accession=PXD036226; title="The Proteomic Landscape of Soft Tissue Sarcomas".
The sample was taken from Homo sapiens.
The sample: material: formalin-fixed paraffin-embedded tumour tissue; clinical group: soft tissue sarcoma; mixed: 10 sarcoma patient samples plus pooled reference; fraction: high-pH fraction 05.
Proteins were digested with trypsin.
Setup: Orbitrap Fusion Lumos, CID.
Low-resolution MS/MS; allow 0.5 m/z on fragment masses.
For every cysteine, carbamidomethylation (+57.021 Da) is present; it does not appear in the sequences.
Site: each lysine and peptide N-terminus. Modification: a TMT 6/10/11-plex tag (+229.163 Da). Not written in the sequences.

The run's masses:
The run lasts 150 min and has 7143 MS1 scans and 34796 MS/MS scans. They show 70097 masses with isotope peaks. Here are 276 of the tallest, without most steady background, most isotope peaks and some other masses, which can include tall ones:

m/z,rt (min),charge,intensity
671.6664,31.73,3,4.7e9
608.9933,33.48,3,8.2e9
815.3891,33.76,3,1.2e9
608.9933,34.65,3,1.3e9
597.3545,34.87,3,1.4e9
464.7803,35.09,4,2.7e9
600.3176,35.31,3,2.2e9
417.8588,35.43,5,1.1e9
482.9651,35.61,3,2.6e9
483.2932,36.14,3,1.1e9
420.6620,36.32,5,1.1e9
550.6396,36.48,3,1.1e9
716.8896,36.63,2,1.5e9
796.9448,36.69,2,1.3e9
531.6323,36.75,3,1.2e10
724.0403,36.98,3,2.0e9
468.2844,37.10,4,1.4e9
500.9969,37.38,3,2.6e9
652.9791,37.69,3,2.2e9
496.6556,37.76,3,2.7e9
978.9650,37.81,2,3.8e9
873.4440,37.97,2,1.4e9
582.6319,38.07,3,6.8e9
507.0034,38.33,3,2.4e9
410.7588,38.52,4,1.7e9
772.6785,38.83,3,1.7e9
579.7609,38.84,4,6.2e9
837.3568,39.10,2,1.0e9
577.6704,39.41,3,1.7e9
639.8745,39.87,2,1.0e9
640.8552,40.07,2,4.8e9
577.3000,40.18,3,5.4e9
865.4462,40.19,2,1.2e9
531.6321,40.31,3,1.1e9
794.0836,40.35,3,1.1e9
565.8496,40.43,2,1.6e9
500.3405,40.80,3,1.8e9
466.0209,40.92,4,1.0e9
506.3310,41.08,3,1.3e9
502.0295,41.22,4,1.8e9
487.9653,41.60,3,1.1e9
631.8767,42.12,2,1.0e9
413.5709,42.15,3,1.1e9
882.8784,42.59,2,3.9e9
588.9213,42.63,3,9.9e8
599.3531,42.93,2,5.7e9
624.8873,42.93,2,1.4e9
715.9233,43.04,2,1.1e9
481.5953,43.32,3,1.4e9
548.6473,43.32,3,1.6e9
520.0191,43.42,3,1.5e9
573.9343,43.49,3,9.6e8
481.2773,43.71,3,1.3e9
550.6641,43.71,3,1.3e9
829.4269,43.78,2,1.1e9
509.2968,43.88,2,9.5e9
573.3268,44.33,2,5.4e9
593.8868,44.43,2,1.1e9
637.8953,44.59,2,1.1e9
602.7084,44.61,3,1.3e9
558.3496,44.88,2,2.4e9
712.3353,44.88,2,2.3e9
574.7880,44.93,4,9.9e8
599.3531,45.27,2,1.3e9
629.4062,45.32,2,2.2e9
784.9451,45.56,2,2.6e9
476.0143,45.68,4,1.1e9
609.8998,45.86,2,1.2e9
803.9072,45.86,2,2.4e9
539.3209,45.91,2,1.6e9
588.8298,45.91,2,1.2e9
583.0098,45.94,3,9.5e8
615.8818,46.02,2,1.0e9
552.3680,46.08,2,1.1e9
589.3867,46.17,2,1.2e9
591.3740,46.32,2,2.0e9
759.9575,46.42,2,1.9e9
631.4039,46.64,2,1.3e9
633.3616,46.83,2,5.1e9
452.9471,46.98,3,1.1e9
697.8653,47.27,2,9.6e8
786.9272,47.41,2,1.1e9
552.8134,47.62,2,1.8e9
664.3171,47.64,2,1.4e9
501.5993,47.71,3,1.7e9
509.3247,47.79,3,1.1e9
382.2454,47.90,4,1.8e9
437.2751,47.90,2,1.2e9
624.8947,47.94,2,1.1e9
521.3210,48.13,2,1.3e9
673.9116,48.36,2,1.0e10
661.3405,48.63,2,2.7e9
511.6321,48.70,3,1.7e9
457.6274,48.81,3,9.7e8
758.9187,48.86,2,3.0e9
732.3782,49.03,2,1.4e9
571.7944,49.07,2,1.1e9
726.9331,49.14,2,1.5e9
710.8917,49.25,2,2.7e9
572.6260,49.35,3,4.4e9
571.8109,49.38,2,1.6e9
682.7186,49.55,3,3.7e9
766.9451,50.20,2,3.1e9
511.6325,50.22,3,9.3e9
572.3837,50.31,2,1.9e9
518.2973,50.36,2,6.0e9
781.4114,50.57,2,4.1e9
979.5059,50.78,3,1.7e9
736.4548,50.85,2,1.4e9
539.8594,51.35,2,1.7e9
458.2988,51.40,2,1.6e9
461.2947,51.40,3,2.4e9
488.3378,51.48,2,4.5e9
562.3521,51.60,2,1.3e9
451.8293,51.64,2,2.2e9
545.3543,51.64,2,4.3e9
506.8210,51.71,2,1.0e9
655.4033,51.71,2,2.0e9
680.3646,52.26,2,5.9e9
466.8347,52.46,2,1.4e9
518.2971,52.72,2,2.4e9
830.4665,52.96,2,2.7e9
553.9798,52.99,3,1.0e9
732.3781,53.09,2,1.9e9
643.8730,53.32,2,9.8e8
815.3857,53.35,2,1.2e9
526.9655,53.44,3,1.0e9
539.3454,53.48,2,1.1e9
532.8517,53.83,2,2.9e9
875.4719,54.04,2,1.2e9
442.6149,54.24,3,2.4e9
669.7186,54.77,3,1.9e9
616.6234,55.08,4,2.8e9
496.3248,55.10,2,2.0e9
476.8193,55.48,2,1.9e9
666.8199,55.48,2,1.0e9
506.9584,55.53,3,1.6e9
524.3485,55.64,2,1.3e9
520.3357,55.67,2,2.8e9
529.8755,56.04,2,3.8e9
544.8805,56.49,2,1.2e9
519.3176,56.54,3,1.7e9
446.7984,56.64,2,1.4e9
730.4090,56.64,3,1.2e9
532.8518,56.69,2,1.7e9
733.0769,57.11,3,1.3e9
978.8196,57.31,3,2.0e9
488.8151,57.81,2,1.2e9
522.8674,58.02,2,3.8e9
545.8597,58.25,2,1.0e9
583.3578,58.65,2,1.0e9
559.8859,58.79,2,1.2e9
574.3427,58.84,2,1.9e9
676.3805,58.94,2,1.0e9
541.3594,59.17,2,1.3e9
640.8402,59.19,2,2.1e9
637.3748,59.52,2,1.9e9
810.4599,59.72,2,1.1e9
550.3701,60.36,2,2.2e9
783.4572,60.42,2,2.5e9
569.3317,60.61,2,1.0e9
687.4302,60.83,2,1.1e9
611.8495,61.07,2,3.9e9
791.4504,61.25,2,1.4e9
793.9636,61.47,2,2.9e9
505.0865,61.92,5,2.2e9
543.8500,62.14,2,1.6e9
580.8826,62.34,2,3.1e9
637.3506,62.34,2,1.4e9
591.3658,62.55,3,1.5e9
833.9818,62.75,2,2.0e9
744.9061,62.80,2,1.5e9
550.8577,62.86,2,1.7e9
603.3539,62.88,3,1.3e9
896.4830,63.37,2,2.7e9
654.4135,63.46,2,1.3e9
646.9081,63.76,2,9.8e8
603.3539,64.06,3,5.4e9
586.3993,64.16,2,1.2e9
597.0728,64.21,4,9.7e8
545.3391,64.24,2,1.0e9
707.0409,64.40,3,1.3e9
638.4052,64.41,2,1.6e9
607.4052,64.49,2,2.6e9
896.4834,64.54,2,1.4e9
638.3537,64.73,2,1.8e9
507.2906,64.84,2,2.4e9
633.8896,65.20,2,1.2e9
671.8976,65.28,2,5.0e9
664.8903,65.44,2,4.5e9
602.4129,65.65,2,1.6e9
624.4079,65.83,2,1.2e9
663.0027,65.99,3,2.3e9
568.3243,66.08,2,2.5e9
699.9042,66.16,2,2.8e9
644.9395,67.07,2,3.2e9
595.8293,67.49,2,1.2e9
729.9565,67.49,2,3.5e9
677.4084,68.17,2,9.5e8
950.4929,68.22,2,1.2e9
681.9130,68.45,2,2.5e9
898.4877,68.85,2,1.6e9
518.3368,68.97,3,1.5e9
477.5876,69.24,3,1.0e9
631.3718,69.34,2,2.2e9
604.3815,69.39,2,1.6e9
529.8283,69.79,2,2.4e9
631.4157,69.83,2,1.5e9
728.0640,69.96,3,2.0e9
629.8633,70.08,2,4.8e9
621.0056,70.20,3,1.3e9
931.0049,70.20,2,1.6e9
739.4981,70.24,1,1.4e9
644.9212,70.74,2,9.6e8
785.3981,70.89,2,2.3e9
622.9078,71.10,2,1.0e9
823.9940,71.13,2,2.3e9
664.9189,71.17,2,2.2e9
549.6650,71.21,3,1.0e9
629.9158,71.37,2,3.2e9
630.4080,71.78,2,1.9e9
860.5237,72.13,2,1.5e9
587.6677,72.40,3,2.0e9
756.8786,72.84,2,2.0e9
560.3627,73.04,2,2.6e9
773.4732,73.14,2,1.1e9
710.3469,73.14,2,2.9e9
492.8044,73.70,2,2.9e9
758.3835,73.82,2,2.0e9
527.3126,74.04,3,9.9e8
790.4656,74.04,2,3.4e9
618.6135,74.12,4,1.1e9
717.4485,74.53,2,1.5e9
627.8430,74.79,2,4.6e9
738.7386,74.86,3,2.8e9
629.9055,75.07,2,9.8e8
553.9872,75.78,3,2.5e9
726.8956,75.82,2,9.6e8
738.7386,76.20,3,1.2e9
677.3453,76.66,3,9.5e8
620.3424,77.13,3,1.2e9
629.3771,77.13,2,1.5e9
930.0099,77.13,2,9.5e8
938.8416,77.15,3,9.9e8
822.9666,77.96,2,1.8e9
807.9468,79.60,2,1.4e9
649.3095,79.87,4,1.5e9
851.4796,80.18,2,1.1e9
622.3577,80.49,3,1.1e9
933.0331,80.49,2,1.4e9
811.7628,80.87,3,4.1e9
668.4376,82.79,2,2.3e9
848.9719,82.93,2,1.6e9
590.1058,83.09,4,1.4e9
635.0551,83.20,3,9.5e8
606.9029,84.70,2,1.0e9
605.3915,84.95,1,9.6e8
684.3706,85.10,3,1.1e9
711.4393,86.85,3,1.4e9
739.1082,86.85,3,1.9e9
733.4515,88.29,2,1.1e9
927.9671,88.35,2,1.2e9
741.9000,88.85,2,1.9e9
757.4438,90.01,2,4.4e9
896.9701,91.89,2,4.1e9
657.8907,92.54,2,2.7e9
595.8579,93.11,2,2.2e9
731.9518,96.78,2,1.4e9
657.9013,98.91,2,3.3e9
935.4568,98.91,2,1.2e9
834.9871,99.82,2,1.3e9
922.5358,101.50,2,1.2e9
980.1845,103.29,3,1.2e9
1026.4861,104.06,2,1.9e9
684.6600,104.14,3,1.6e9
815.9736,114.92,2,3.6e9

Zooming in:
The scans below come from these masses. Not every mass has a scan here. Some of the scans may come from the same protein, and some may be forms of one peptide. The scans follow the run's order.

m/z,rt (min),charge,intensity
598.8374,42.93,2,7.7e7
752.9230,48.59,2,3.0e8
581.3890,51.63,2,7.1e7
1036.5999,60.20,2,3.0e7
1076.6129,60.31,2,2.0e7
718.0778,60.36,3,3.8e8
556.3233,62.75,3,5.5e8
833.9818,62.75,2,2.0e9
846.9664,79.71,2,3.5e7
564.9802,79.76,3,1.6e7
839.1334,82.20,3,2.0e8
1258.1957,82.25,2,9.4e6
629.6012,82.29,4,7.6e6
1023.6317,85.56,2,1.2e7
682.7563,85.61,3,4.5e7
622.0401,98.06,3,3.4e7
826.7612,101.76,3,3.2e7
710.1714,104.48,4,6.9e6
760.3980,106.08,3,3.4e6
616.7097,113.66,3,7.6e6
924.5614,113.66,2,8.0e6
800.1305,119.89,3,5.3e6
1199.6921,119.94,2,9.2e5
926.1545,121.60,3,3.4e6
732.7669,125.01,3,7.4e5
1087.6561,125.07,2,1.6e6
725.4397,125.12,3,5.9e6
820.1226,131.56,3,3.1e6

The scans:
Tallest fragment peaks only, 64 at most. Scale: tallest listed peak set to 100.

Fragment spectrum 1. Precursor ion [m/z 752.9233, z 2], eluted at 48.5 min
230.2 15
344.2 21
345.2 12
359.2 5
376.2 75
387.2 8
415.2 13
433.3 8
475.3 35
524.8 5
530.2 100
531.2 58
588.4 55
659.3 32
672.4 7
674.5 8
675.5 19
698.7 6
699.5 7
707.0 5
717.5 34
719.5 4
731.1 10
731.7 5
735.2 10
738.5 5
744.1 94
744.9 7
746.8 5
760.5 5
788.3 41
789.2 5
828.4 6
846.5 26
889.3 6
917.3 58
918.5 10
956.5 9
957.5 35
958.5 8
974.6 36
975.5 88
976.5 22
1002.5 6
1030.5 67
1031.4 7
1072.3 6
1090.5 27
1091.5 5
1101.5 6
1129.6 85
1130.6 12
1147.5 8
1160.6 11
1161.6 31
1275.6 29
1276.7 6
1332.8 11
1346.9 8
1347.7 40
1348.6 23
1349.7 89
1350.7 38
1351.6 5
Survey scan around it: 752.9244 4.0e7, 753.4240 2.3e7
Fragment matches:
mz,ion
344.2,b1
376.2,y1
387.2,a2
415.2,b2
475.3,y2
530.2,b3
588.4,y3
659.3,b4
699.5,y4-H2O
717.5,y4
744.1,prec-H2O^2
788.3,b5
789.2,b5+i
828.4,y5-H2O
846.5,y5
889.3,a6
917.3,b6
918.5,b6+i
975.5,y6
976.5,y6+i
1002.5,a7
1030.5,b7
1031.4,b7+i
1090.5,y7
1091.5,y7+i
1101.5,a8
1129.6,b8
1130.6,b8+i
1161.6,y8
First choice: NADQ[+0.9840]EELVK
Match confidence: 95%
Runners-up: none

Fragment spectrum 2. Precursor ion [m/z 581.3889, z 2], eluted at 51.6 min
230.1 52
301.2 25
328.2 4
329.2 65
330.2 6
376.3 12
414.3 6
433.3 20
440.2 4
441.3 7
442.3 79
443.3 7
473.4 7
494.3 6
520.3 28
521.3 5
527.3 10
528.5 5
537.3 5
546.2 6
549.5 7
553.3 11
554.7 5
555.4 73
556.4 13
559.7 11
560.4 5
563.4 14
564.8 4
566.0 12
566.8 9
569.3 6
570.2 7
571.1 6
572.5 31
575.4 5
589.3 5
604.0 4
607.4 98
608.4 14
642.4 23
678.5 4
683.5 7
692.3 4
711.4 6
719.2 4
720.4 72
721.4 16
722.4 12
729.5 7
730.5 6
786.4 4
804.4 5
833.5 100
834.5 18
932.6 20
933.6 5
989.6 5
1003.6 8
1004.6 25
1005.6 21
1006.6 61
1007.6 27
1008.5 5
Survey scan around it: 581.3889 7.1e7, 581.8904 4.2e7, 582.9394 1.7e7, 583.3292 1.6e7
Fragment matches:
mz,ion
301.2,a1
329.2,b1
376.3,y1
414.3,a2
433.3,y2
442.3,b2
443.3,b2+i
520.3,y3
521.3,y3+i
527.3,a3
555.4,b3
556.4,b3+i
572.5,prec-H2O^2
589.3,y4-H2O
607.4,y4
608.4,y4+i
642.4,b4
711.4,b5-H2O
720.4,y5
721.4,y5+i
729.5,b5
786.4,b6
833.5,y6
834.5,y6+i
First choice: VLISSGK
Match confidence: 99%
Runners-up: none

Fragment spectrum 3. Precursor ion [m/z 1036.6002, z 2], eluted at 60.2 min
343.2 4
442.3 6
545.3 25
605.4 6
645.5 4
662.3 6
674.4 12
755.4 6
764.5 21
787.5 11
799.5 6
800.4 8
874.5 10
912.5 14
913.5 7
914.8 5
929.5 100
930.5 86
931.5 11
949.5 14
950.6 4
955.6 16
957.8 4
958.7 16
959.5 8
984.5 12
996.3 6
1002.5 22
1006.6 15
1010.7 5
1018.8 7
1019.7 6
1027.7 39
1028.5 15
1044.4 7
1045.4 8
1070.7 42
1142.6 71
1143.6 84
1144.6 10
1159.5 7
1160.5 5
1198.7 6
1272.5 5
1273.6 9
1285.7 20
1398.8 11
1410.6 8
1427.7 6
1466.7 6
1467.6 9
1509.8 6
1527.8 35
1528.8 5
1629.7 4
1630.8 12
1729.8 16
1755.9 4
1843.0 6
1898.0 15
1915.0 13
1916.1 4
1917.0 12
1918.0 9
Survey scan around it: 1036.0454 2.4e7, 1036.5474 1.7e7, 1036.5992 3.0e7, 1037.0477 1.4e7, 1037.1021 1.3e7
Fragment matches:
mz,ion
545.3,b3
645.5,y3
674.4,b4
755.4,y11-H2O^2
764.5,y11^2
787.5,b5
874.5,b6
949.5,b13^2
955.6,y6-H2O
984.5,b7-H2O
1002.5,b7
1027.7,prec-H2O^2
1070.7,y7
1198.7,y8
1285.7,y9
1398.8,y10
1410.6,b11-NH3
1427.7,b11
1509.8,y11-H2O
1527.8,y11
1528.8,y11+i
1755.9,y13
1898.0,b13
First choice: SLDEISQPAQELKR
Match confidence: 99%
Runners-up: none

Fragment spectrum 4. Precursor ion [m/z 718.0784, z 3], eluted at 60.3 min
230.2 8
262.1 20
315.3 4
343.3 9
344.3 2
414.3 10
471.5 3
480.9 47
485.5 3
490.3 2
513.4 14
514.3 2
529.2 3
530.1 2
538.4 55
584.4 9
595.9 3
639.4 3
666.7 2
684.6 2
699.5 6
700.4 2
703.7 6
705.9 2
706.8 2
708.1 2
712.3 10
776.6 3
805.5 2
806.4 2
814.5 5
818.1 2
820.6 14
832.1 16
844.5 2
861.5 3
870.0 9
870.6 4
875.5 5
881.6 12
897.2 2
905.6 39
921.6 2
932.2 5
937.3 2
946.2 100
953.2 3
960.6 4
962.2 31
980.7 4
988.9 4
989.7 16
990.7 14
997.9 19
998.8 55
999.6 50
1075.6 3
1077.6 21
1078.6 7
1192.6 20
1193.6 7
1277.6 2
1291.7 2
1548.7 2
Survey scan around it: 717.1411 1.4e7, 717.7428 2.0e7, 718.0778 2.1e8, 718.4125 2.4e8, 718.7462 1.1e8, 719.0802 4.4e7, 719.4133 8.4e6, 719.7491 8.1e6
Fragment matches: none made
First choice: no reliable match

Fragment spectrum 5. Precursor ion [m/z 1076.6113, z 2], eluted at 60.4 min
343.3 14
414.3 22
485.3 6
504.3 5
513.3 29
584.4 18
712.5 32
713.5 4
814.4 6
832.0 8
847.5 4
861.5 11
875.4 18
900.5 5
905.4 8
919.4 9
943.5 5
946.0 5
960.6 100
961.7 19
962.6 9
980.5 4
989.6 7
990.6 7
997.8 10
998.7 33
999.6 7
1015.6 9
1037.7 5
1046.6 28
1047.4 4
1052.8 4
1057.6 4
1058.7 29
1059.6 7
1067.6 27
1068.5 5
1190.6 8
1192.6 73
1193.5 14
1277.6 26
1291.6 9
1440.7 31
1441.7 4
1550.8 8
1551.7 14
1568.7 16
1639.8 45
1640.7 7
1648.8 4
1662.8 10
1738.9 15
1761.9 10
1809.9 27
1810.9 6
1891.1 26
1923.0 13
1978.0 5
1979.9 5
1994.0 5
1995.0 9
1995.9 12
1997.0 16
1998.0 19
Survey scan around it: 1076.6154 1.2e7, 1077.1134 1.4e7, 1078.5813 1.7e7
Fragment matches:
mz,ion
343.3,b1
414.3,b2
485.3,a3
504.3,y4
513.3,b3
584.4,b4
712.5,b5
713.5,b5+i
847.5,a6
861.5,y5
875.4,b6
905.4,y14^2
943.5,y6-NH3
946.0,b13^2
960.6,y6
961.7,y6+i
962.6,b7
989.6,b14^2
1057.6,y7-H2O
1067.6,prec-H2O^2
1190.6,y8
1192.6,b9
1193.5,b9+i
1277.6,y9
1291.6,b10
1440.7,y10
1441.7,y10+i
1550.8,y11-H2O
1551.7,y11-NH3
1568.7,y11
1639.8,y12
1640.7,y12+i
1648.8,b11
1738.9,y13
1809.9,y14
1810.9,y14+i
1891.1,b13
1978.0,b14
First choice: IAVAQYSDDVKVE[+14.0157]SR
Match confidence: 80%
Runners-up: none

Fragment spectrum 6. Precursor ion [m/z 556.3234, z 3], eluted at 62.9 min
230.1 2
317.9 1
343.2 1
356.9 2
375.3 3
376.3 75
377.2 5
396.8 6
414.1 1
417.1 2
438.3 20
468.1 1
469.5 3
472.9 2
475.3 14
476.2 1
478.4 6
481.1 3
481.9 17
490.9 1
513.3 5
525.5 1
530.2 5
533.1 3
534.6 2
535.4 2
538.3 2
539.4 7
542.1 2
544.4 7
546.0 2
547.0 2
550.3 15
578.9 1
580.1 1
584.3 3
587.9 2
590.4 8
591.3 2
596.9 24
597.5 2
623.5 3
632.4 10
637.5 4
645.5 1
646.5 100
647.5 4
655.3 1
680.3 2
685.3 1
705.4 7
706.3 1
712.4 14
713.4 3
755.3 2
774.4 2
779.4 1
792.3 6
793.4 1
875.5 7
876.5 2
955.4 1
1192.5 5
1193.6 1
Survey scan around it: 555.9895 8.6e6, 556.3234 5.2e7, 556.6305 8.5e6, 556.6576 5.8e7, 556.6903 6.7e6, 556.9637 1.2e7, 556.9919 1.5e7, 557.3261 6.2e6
Fragment matches:
mz,ion
376.3,y1
377.2,y1+i
396.8,y5^2
438.3,b6^2
475.3,y2
476.2,y2+i
478.4,y6^2
481.9,b7^2
513.3,b3
530.2,b8-H2O^2
539.4,b8^2
550.3,prec-H2O^3
584.3,b4
590.4,y3
591.3,y3+i
596.9,b9^2
637.5,b10-H2O^2
646.5,b10^2
705.4,y4
706.3,y4+i
712.4,b5
713.4,b5+i
792.3,y5
793.4,y5+i
875.5,b6
876.5,b6+i
955.4,y6
1192.5,b9
1193.6,b9+i
First choice: IAVAQYSDDVK
Match confidence: 99%
Runners-up: none

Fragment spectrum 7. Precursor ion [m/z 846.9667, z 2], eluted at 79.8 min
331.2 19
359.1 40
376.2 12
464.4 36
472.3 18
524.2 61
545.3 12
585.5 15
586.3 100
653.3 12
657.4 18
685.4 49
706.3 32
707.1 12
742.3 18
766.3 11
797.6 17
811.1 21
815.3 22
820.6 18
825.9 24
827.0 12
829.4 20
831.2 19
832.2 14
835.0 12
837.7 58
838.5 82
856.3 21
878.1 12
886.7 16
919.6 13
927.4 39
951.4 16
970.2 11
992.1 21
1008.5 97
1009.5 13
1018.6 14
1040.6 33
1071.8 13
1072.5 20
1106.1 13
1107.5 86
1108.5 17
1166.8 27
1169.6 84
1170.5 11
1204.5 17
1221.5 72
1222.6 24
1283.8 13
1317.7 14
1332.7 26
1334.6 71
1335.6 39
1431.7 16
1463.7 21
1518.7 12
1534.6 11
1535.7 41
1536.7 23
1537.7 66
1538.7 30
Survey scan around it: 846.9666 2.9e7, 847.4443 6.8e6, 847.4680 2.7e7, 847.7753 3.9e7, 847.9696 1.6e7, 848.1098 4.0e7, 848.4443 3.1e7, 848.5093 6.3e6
Fragment matches:
mz,ion
331.2,a1
359.1,b1
472.3,b2
524.2,y4
586.3,b3
653.3,y5
657.4,a4
685.4,b4
742.3,b5
766.3,y6
837.7,prec-H2O^2
856.3,b6
927.4,b7
951.4,y8
1008.5,y9
1009.5,y9+i
1040.6,b8
1107.5,y10
1108.5,y10+i
1169.6,b9
1170.5,b9+i
1221.5,y11
1222.6,y11+i
1317.7,y12-NH3
1332.7,b10
1334.6,y12
1335.6,y12+i
1431.7,b11
1518.7,b12
First choice: Q[+0.9840]INVGNALEYVSR
Match confidence: 99%
Runners-up: none

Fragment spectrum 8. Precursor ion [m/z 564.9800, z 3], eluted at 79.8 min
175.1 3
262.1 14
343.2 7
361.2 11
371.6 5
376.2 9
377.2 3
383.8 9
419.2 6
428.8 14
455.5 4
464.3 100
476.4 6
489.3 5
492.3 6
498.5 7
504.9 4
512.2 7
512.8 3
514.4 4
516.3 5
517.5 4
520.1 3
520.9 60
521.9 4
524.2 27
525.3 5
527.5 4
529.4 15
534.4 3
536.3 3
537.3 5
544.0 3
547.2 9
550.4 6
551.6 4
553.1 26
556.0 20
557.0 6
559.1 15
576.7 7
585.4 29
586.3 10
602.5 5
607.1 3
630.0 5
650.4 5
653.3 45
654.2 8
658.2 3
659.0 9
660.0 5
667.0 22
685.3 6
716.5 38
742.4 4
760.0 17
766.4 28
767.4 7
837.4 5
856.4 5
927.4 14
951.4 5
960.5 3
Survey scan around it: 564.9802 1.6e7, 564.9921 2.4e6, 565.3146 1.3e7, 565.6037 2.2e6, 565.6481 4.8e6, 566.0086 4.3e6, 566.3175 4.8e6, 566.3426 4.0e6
The same neutral mass as scan 7, in a different charge state and at about the same time. The peaks in common include scan 7's b4, b5, b6, b7, y4, y5, y6 and y8.
Fragment matches:
mz,ion
175.1,y1
262.1,y2
361.2,y3
383.8,y6^2
419.2,y7^2
428.8,b6^2
464.3,b7^2
476.4,y8^2
504.9,y9^2
520.9,b8^2
524.2,y4
525.3,y4+i
559.1,prec-H2O^3
585.4,b9^2
653.3,y5
654.2,y5+i
659.0,y12-H2O^2
667.0,b10^2
685.3,b4
716.5,b11^2
742.4,b5
760.0,b12^2
766.4,y6
767.4,y6+i
837.4,y7
856.4,b6
927.4,b7
951.4,y8
First choice: Q[+0.9840]INVGNALEYVSR
Match confidence: 55%
Runners-up: QIN[+0.9840]VGNALEYVSR, probability 40%

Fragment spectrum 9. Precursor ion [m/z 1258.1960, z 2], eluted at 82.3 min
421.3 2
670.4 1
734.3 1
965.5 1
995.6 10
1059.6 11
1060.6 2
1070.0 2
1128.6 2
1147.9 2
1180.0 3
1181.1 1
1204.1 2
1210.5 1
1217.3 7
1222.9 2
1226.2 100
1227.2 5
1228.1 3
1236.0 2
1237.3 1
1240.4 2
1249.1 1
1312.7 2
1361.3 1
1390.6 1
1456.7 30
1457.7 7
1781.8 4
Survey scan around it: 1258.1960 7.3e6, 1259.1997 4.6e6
Fragment matches:
mz,ion
421.3,y3
1059.6,b5
1060.6,b5+i
1070.0,y18^2
1456.7,y14
1457.7,y14+i
1781.8,y17
First choice: M[+15.9949]KPLDGSALYTGSALDFVR
Match confidence: 90%
Runners-up: none

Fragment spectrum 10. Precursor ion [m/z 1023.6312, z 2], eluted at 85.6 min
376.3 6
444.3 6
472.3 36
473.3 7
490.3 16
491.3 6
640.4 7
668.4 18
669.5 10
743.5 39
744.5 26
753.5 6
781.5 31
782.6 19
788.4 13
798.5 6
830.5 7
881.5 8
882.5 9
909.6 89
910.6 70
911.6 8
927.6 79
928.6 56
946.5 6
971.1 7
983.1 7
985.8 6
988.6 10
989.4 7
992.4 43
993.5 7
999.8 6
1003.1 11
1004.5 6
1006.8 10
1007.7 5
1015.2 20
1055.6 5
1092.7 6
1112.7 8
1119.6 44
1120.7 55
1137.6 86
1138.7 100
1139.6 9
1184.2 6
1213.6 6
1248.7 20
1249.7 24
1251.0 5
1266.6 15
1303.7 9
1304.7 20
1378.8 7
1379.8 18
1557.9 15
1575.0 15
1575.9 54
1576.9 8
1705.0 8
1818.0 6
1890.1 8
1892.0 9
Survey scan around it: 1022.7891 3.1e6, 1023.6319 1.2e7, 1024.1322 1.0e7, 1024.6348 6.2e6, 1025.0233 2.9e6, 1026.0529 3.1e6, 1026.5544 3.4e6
Fragment matches:
mz,ion
376.3,y1
444.3,a2
472.3,b2
490.3,y3
491.3,y3+i
640.4,a4
668.4,b4
743.5,y6
753.5,a5
781.5,b5
782.6,b5+i
788.4,y14^2
830.5,y7
881.5,a6
909.6,b6
927.6,y8
928.6,y8+i
988.6,b7-H2O
1006.8,b7
1007.7,b7+i
1119.6,b8
1120.7,y10-NH3
1137.6,y10
1248.7,y11-NH3
1303.7,b10
1378.8,y12
1557.9,y14-NH3
1575.0,y14
First choice: LQ[+0.9840]PVLQPLPSPGVGGK
Match confidence: 95%
Runners-up: none

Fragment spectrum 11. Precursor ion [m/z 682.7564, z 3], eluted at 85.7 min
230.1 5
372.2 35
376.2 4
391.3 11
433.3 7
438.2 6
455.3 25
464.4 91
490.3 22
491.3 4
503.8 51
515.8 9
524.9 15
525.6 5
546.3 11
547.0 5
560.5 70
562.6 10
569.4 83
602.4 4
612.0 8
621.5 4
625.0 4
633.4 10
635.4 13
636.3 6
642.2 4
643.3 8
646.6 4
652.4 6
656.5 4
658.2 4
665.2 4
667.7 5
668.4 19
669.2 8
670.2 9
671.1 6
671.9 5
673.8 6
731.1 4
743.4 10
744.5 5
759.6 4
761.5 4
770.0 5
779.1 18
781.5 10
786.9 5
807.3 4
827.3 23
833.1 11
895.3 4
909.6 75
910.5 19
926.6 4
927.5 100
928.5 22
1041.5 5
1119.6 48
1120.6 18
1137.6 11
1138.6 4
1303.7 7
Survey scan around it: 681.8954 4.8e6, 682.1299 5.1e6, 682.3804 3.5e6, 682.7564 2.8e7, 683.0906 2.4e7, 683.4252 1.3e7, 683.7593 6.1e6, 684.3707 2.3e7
Same neutral mass as scan 10, at another charge and at about the same time. The peaks in common include scan 10's b6, b8, b10, y1, y3, y6, y8 and y10.
Fragment matches:
mz,ion
372.2,y6^2
376.2,y1
391.3,b5^2
433.3,y2
464.4,y8^2
490.3,y3
491.3,y3+i
503.8,b7^2
560.5,b8^2
569.4,y10^2
633.4,y11^2
643.3,b10-H2O^2
652.4,b10^2
668.4,b4
669.2,b4+i
743.4,y6
744.5,y6+i
770.0,b13-H2O^2
779.1,b13^2 or y14-H2O^2
781.5,b5
909.6,b6
910.5,b6+i
927.5,y8
928.5,y8+i
1119.6,b8
1120.6,b8+i
1137.6,y10
1138.6,y10+i
1303.7,b10
First choice: LQ[+0.9840]PVLQPLPSPGVGGK
Match confidence: 75%
Runners-up: none

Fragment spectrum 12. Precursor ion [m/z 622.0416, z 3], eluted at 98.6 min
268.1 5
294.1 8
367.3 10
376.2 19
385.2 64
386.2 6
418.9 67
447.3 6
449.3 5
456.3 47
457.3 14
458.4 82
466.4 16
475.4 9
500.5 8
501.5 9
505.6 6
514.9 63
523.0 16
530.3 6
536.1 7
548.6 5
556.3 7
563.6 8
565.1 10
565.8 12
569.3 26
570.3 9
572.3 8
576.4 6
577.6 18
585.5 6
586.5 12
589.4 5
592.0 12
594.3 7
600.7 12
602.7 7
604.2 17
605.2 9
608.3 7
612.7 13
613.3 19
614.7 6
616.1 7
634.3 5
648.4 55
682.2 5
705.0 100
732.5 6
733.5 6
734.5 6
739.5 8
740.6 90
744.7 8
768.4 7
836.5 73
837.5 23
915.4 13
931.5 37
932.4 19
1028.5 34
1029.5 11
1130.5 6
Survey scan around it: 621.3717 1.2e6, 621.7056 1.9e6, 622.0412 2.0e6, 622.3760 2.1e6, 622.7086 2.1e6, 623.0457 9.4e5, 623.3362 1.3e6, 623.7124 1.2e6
Fragment matches:
mz,ion
385.2,y3
386.2,y3+i
418.9,y8^2
456.3,y4
457.3,y4+i
458.4,b7^2
475.4,y9^2
514.9,b8^2
569.3,y5
570.3,y5+i
577.6,y11^2
592.0,b10^2
648.4,b11^2
705.0,b12^2
739.5,y7
740.6,b13^2
768.4,b6
836.5,y8
837.5,y8+i
915.4,b7
1028.5,b8
1029.5,b8+i
First choice: AAPLQ[+0.9840]GM[+15.9949]LPGLLAPLR
Match confidence: 90%
Runners-up: none

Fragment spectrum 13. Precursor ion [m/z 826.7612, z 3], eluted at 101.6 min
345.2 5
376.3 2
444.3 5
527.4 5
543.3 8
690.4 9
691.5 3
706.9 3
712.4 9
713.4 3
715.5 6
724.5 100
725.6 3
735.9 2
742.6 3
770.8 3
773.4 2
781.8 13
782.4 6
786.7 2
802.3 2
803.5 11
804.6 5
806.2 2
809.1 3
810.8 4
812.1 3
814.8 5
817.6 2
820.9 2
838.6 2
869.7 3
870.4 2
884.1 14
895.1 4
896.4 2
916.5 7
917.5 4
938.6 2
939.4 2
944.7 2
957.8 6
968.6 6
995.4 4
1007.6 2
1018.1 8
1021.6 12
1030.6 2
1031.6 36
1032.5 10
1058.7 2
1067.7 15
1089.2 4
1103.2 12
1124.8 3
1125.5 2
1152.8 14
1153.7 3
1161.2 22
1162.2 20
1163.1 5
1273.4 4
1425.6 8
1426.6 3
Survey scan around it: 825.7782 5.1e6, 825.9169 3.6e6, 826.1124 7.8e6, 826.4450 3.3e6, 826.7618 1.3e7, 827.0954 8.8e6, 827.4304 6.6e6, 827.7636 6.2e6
Fragment matches:
mz,ion
345.2,b1
444.3,b2
543.3,b3
690.4,b4
691.5,b4+i
706.9,b11^2
712.4,y5
781.8,y14^2
803.5,b5
804.6,b5+i
884.1,b15^2
895.1,y16^2
916.5,b6
917.5,b6+i
968.6,y17^2
995.4,y8
1018.1,y18^2
1021.6,b17^2
1067.7,y19^2
1103.2,b18^2
1152.8,b19^2
1425.6,y13
1426.6,y13+i
First choice: DVVFLIDGSQSAGPEFQYVR, carrying a sodium ion in place of a proton (+21.982 Da) at an undetermined site
Match confidence: 90%
Runners-up: none

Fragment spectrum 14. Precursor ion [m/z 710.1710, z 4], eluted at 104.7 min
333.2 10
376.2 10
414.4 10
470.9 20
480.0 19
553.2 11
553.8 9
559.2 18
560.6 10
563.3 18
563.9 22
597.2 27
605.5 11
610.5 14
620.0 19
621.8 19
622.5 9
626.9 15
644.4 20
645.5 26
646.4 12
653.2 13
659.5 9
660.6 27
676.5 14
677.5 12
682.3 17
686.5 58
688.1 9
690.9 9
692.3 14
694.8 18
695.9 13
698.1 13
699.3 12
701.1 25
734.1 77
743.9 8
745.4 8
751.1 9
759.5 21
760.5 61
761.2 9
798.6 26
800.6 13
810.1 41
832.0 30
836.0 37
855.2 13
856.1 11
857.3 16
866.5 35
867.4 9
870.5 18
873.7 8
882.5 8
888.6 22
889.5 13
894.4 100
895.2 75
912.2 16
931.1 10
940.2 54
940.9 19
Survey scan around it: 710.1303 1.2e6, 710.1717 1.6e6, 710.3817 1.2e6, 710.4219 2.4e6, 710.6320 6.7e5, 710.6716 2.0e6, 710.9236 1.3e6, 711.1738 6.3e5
Fragment matches:
mz,ion
333.2,y3
559.2,y5
605.5,b3
620.0,b6^2
621.8,y9^2
676.5,b7^2
686.5,y10^2
734.1,b8^2
743.9,y11^2
760.5,b13^3
798.6,b9^2
800.6,y12^2
836.0,b15^3
855.2,b10^2 or b16^3
857.3,y13^2
912.2,b11^2
First choice: DFLYKIIDELNVKPEGTR
Match confidence: 99%
Runners-up: none

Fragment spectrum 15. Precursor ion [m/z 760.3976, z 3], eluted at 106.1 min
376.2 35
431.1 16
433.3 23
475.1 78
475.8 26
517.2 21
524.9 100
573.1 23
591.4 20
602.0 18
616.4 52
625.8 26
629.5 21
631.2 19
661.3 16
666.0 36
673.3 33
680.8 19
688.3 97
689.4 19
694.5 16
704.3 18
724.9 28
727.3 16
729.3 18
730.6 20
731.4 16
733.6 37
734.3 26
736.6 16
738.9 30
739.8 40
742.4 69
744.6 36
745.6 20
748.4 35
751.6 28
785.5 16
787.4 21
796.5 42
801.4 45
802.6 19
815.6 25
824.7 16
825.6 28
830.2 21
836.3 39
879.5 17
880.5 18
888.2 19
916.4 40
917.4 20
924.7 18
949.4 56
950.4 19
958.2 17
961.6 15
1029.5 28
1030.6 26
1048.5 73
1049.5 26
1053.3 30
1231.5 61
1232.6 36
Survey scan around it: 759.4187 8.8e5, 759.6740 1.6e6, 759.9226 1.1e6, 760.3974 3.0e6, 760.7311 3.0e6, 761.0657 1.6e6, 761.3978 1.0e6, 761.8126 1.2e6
Fragment matches:
mz,ion
517.2,y4
591.4,b3
616.4,y11^2
625.8,b9^2
631.2,y5
666.0,y12^2
673.3,b10-H2O^2
688.3,y6
689.4,y6+i
704.3,b4-H2O
739.8,b11^2
787.4,b12-H2O^2
796.5,b12^2
801.4,y7
836.3,b5
916.4,y8
917.4,y8+i
949.4,b6
950.4,b6+i
1029.5,y9
1048.5,b7
1049.5,b7+i
1053.3,b17^2
1231.5,y11
1232.6,y11+i
First choice: DFVMNLVN[+0.9840]SLDIGNDNIR
Match confidence: 40%
Runners-up: none

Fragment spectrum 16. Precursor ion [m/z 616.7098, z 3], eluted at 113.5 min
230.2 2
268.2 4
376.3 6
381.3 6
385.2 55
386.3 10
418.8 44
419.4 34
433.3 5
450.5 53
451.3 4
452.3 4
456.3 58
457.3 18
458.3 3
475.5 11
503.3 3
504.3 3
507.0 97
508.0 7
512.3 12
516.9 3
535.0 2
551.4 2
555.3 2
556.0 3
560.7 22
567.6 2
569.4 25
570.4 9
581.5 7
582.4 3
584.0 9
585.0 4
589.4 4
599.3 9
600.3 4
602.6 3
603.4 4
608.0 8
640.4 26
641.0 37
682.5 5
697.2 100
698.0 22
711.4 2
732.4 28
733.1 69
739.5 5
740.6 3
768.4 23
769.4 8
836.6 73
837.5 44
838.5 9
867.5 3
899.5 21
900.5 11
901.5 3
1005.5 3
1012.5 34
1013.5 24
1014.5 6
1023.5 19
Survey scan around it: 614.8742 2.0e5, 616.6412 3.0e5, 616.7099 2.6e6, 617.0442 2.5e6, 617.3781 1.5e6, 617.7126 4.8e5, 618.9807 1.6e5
Compared with scan 12, the neutral mass is about 16.00 Da lighter. Shared peaks include that scan's b6, y3, y4, y5, y7, y8, y8^2 and y9^2. Shifted by that mass, divided by the ion's charge: that scan's b7 to 899.5, b7^2 to 450.5, b8 to 1012.5, b8^2 to 507.0, b10^2 to 584.0.
Fragment matches:
mz,ion
385.2,y3
386.3,y3+i
418.8,y8^2
450.5,b7^2
456.3,y4
457.3,y4+i
475.5,y9^2
507.0,b8^2
551.4,y5-H2O
555.3,b9^2
569.4,y5
570.4,y5+i
584.0,b10^2
640.4,b11^2
682.5,y6
697.2,b12^2
711.4,b5
732.4,b13^2
739.5,y7
740.6,y7+i
768.4,b6
769.4,b6+i
836.6,y8
899.5,b7
900.5,b7+i
1012.5,b8
1013.5,b8+i
First choice: AAPLQ[+0.9840]GMLPGLLAPLR
Match confidence: 98%
Runners-up: none

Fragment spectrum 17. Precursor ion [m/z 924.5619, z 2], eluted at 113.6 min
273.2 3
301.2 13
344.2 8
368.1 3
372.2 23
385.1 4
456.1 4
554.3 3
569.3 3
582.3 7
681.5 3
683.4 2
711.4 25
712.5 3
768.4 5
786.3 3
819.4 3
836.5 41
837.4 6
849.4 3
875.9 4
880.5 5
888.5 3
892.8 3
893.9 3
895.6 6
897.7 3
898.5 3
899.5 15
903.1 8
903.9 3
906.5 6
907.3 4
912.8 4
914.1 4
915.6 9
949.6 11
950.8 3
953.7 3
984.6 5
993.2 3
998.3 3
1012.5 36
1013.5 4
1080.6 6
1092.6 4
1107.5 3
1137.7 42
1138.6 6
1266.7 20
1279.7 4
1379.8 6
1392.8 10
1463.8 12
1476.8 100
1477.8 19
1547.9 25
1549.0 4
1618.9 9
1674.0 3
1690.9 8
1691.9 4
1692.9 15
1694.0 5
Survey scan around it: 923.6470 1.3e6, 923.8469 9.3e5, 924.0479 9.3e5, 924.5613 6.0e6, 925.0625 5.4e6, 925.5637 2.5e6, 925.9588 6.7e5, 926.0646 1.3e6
The same neutral mass as scan 16, in a different charge state and at about the same time. Recurring here: that scan's b5, b6, b7, b8, y3, y4, y5 and y8.
Fragment matches:
mz,ion
273.2,a1
301.2,b1
344.2,a2
368.1,y3-NH3
372.2,b2
385.1,y3
456.1,y4
554.3,a4
569.3,y5
582.3,b4
683.4,a5
711.4,b5
712.5,b5+i
768.4,b6
836.5,y8
837.4,y8+i
899.5,b7
915.6,prec-H2O^2
949.6,y9
950.8,y9+i
984.6,a8
1012.5,b8
1013.5,b8+i
1080.6,y10
1092.6,b9-NH3
1137.7,y11
1266.7,y12
1279.7,b11
1379.8,y13
1392.8,b12
1463.8,b13
1476.8,y14
1477.8,y14+i
1547.9,y15
1549.0,y15+i
1674.0,b15
First choice: AAPLQ[+0.9840]GMLPGLLAPLR
Match confidence: 99%
Runners-up: none

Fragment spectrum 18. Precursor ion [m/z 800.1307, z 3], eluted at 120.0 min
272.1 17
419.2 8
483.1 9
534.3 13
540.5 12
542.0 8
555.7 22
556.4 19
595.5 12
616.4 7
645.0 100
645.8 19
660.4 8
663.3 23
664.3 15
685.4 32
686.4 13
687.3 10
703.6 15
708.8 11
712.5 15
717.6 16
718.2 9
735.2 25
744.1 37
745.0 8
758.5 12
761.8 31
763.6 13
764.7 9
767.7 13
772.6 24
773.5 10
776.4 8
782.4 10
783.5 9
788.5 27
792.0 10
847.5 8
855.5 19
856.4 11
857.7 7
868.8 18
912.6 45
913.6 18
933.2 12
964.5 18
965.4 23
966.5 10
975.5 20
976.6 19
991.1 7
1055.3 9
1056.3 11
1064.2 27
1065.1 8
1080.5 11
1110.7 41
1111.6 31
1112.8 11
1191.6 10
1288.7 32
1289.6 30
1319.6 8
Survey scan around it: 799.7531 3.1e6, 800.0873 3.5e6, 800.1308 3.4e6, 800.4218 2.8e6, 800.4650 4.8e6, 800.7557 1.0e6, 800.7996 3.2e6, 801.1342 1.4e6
Fragment matches:
mz,ion
534.3,y4
595.5,b10-H2O^2
645.0,y12^2
663.3,y5
685.4,b4
686.4,b4+i
703.6,b12-H2O^2
712.5,b12^2
744.1,y14^2
758.5,y6-H2O
763.6,y15-H2O^2
767.7,b14-H2O^2
772.6,y15^2
776.4,y6
792.0,y16-H2O^2
847.5,y7
855.5,b6
856.4,b6+i
868.8,b16^2
912.6,b7
913.6,b7+i
933.2,b17^2
964.5,y19^2
975.5,y9
1056.3,b19^2
1110.7,b9
1111.6,b9+i
1191.6,y11
1288.7,y12
1289.6,y12+i
First choice: QLTLLGGPTPN[+0.9840]TGAALEFVLR
Match confidence: 90%
Runners-up: none

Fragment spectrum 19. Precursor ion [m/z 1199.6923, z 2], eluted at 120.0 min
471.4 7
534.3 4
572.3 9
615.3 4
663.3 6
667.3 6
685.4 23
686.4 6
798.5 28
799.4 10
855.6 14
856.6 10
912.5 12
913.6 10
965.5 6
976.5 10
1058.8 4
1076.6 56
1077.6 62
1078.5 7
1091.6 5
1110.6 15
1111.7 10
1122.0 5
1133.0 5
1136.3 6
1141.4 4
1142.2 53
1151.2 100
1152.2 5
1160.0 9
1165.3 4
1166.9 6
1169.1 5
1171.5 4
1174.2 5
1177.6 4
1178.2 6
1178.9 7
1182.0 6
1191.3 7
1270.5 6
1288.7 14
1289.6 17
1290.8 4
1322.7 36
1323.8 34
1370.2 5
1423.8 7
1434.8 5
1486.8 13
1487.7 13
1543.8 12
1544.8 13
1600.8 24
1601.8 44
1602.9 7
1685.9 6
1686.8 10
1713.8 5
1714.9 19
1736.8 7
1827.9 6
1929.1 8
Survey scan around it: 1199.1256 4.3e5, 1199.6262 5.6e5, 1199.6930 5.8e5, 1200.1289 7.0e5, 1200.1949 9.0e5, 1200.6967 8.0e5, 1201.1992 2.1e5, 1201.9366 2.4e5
The same neutral mass as scan 18, in a different charge state and at about the same time. The peaks in common include scan 18's b4, b6, b7, b9, y4, y5 and y12.
Fragment matches:
mz,ion
471.4,b2
534.3,y4
572.3,b3
663.3,y5
667.3,b4-H2O
685.4,b4
686.4,b4+i
798.5,b5
799.4,b5+i
855.6,b6
912.5,b7
1076.6,y10
1110.6,b9
1111.7,b9+i
1288.7,y12
1322.7,b11
1323.8,b11+i
1423.8,b12
1486.8,y14
1487.7,y14+i
1543.8,y15
1544.8,y15+i
1600.8,y16
1713.8,y17
First choice: QLTLLGGPTPN[+0.9840]TGAALEFVLR
Match confidence: 99%
Runners-up: none

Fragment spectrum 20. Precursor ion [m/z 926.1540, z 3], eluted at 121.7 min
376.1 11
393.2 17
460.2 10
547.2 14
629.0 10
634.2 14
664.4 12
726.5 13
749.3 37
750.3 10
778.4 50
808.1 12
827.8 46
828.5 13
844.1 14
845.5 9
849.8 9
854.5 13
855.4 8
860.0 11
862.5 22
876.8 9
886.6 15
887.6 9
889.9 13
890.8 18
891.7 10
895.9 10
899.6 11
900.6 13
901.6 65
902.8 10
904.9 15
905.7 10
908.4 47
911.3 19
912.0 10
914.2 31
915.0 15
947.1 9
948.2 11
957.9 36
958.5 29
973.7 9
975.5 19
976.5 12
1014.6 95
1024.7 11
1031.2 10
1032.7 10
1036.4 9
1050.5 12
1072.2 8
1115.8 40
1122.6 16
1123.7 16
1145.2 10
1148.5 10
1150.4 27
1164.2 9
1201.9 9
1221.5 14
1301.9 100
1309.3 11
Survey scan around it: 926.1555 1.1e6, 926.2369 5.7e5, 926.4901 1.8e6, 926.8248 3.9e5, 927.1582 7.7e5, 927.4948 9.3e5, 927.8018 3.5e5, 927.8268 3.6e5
Fragment matches:
mz,ion
393.2,b1
460.2,y4
547.2,y5
634.2,y6
749.3,y7
750.3,y7+i
778.4,b13^2
827.8,b14^2
854.5,b6
855.4,b6+i
862.5,y8
901.6,b15^2
957.9,b16^2
975.5,y9
976.5,y9+i
1014.6,b17^2
1072.2,b18^2
1115.8,b19^2
1122.6,y10
1221.5,y11
1301.9,b23^2
First choice: YPPPAVESDAADIVFLIDSSEGVR
Match confidence: 90%
Runners-up: none

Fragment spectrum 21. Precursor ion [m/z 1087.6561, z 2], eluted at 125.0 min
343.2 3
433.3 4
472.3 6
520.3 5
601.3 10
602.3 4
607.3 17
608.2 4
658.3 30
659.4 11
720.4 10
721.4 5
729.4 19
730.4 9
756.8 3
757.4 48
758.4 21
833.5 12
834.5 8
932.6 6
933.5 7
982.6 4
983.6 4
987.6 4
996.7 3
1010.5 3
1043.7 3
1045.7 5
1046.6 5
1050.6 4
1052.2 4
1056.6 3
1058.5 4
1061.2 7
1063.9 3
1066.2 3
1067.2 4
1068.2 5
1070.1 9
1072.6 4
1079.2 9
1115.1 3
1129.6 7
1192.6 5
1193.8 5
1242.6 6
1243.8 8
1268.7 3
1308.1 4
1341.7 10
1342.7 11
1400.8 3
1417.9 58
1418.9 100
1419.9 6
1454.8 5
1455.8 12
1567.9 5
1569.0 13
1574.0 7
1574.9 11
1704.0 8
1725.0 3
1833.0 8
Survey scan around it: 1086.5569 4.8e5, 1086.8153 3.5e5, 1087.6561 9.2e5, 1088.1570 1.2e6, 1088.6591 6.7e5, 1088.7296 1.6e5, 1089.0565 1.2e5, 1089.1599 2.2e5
Against scan 2, the neutral mass is about 1012.53 Da heavier. Recurring here: scan 2's y2, y3, y4, y5 and y6. Moved by the same mass: scan 2's b1 to 1341.7 (b10 here), b2 to 1454.8 (b11 here), b3 to 1567.9 (b12 here).
Fragment matches:
mz,ion
343.2,b1
433.3,y2
472.3,b2
520.3,y3
601.3,b3
602.3,b3+i
607.3,y4
608.2,y4+i
658.3,b4
659.4,b4+i
720.4,y5
721.4,y5+i
729.4,a5
757.4,b5
758.4,b5+i
833.5,y6
834.5,y6+i
932.6,y7
982.6,b7
1045.7,y8
1129.6,b8
1192.6,y9
1193.8,y9+i
1242.6,b9
1341.7,b10
1400.8,y11-NH3
1417.9,y11
1454.8,b11
1567.9,b12
1574.0,y13
1725.0,b14-NH3
First choice: IEEGVPQFLVLISSGK
Match confidence: 99%
Runners-up: none

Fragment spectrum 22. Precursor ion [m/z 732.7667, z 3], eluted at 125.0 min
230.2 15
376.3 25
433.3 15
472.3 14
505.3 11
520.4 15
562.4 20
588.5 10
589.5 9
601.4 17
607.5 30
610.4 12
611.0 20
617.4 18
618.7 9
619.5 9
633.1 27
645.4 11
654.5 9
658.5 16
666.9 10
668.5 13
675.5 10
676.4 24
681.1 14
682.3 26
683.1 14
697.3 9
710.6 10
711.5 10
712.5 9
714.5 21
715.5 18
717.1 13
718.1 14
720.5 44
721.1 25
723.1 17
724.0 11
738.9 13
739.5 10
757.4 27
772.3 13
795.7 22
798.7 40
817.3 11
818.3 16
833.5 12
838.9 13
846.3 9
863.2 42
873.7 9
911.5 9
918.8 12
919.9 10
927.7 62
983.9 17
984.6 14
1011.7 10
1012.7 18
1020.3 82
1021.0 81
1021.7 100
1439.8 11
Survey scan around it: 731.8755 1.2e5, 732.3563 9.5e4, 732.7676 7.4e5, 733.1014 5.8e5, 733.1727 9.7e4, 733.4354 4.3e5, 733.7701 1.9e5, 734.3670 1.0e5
Fragment matches: none made
First choice: unidentified

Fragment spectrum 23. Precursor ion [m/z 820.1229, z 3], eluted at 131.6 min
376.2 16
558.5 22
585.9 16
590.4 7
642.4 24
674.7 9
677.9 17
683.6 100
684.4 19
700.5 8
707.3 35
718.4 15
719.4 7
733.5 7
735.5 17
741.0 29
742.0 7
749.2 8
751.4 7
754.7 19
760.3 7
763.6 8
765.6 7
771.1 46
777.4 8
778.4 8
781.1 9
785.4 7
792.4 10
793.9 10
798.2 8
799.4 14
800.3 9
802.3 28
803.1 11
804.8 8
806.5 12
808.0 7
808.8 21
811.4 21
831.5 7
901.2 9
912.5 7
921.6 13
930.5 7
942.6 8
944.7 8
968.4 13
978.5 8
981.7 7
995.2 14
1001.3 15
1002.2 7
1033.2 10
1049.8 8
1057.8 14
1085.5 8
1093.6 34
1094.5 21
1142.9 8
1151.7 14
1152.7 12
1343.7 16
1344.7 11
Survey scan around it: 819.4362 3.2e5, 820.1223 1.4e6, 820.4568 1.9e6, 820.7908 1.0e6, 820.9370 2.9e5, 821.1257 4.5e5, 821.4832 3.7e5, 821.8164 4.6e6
Fragment matches:
mz,ion
700.5,b4-H2O
718.4,b4
719.4,b4+i
741.0,y14^2
785.4,y7-NH3
802.3,y7
803.1,y7+i
831.5,b5
912.5,b15-H2O^2
921.6,b15^2
944.7,y17^2
978.5,b6
995.2,b16^2
1001.3,y18^2
1057.8,y19^2
1142.9,b19^2
1343.7,y13
1344.7,y13+i
First choice: DILFLFDGSANLVGQFPVVR plus a sodium ion in place of a proton (+21.982 Da), site not determined
Match confidence: 40%
Runners-up: none

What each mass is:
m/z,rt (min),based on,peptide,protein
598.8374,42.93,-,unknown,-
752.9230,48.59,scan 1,NADQ[+0.9840]EELVK,COL6A3
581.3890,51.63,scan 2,VLISSGK,COL6A3
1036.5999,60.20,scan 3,SLDEISQPAQELKR,COL6A3
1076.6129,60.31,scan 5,IAVAQYSDDVKVE[+14.0157]SR (uncertain),"COL6A3, if the peptide is right"
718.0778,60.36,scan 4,unknown,-
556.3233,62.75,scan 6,IAVAQYSDDVK,COL6A3
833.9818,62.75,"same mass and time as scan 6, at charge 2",IAVAQYSDDVK,COL6A3
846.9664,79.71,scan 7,Q[+0.9840]INVGNALEYVSR,COL6A3
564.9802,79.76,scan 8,Q[+0.9840]INVGNALEYVSR (site uncertain),COL6A3
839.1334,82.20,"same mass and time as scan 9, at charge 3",M[+15.9949]KPLDGSALYTGSALDFVR,COL6A3
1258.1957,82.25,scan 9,M[+15.9949]KPLDGSALYTGSALDFVR,COL6A3
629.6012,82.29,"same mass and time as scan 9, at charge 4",M[+15.9949]KPLDGSALYTGSALDFVR,COL6A3
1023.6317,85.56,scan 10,LQ[+0.9840]PVLQPLPSPGVGGK,COL6A3
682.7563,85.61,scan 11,LQ[+0.9840]PVLQPLPSPGVGGK (uncertain),"COL6A3, if the peptide is right"
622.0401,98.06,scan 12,AAPLQ[+0.9840]GM[+15.9949]LPGLLAPLR,COL6A3
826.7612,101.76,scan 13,DVVFLIDGSQSAGPEFQYVR with a sodium ion in place of a proton (+21.982 Da) (unlocalised),COL6A3
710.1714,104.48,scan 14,DFLYKIIDELNVKPEGTR,COL6A3
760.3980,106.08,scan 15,DFVMNLVN[+0.9840]SLDIGNDNIR (only a guess),"COL6A3, if the peptide is right"
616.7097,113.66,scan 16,AAPLQ[+0.9840]GMLPGLLAPLR,COL6A3
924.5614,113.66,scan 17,AAPLQ[+0.9840]GMLPGLLAPLR,COL6A3
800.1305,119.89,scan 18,QLTLLGGPTPN[+0.9840]TGAALEFVLR,COL6A3
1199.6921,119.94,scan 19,QLTLLGGPTPN[+0.9840]TGAALEFVLR,COL6A3
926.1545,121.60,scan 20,YPPPAVESDAADIVFLIDSSEGVR,COL6A3
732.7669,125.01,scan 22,unknown,-
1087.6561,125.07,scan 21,IEEGVPQFLVLISSGK,COL6A3
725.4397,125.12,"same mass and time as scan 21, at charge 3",IEEGVPQFLVLISSGK,COL6A3
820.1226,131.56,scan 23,DILFLFDGSANLVGQFPVVR + a sodium ion in place of a proton (+21.982 Da) (site open) (only a guess),"COL6A3, if the peptide is right"

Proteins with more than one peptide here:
- Scans 1, 2, 3, 6, 7, 8, 9, 10, 12, 13, 14, 16, 17, 18, 19, 20 and 21: 13 peptides of Collagen alpha-3(VI) chain (COL6A3, P12111). These scans cover residues 515-533, 561-574, 610-625, 857-885, 1097-1117, 1216-1231, 1233-1252, 1309-1321, 1332-1347, 1372-1380 and 1425-1448 of its 3177 residues. Scans 5, 11, 15 and 23 may belong here too.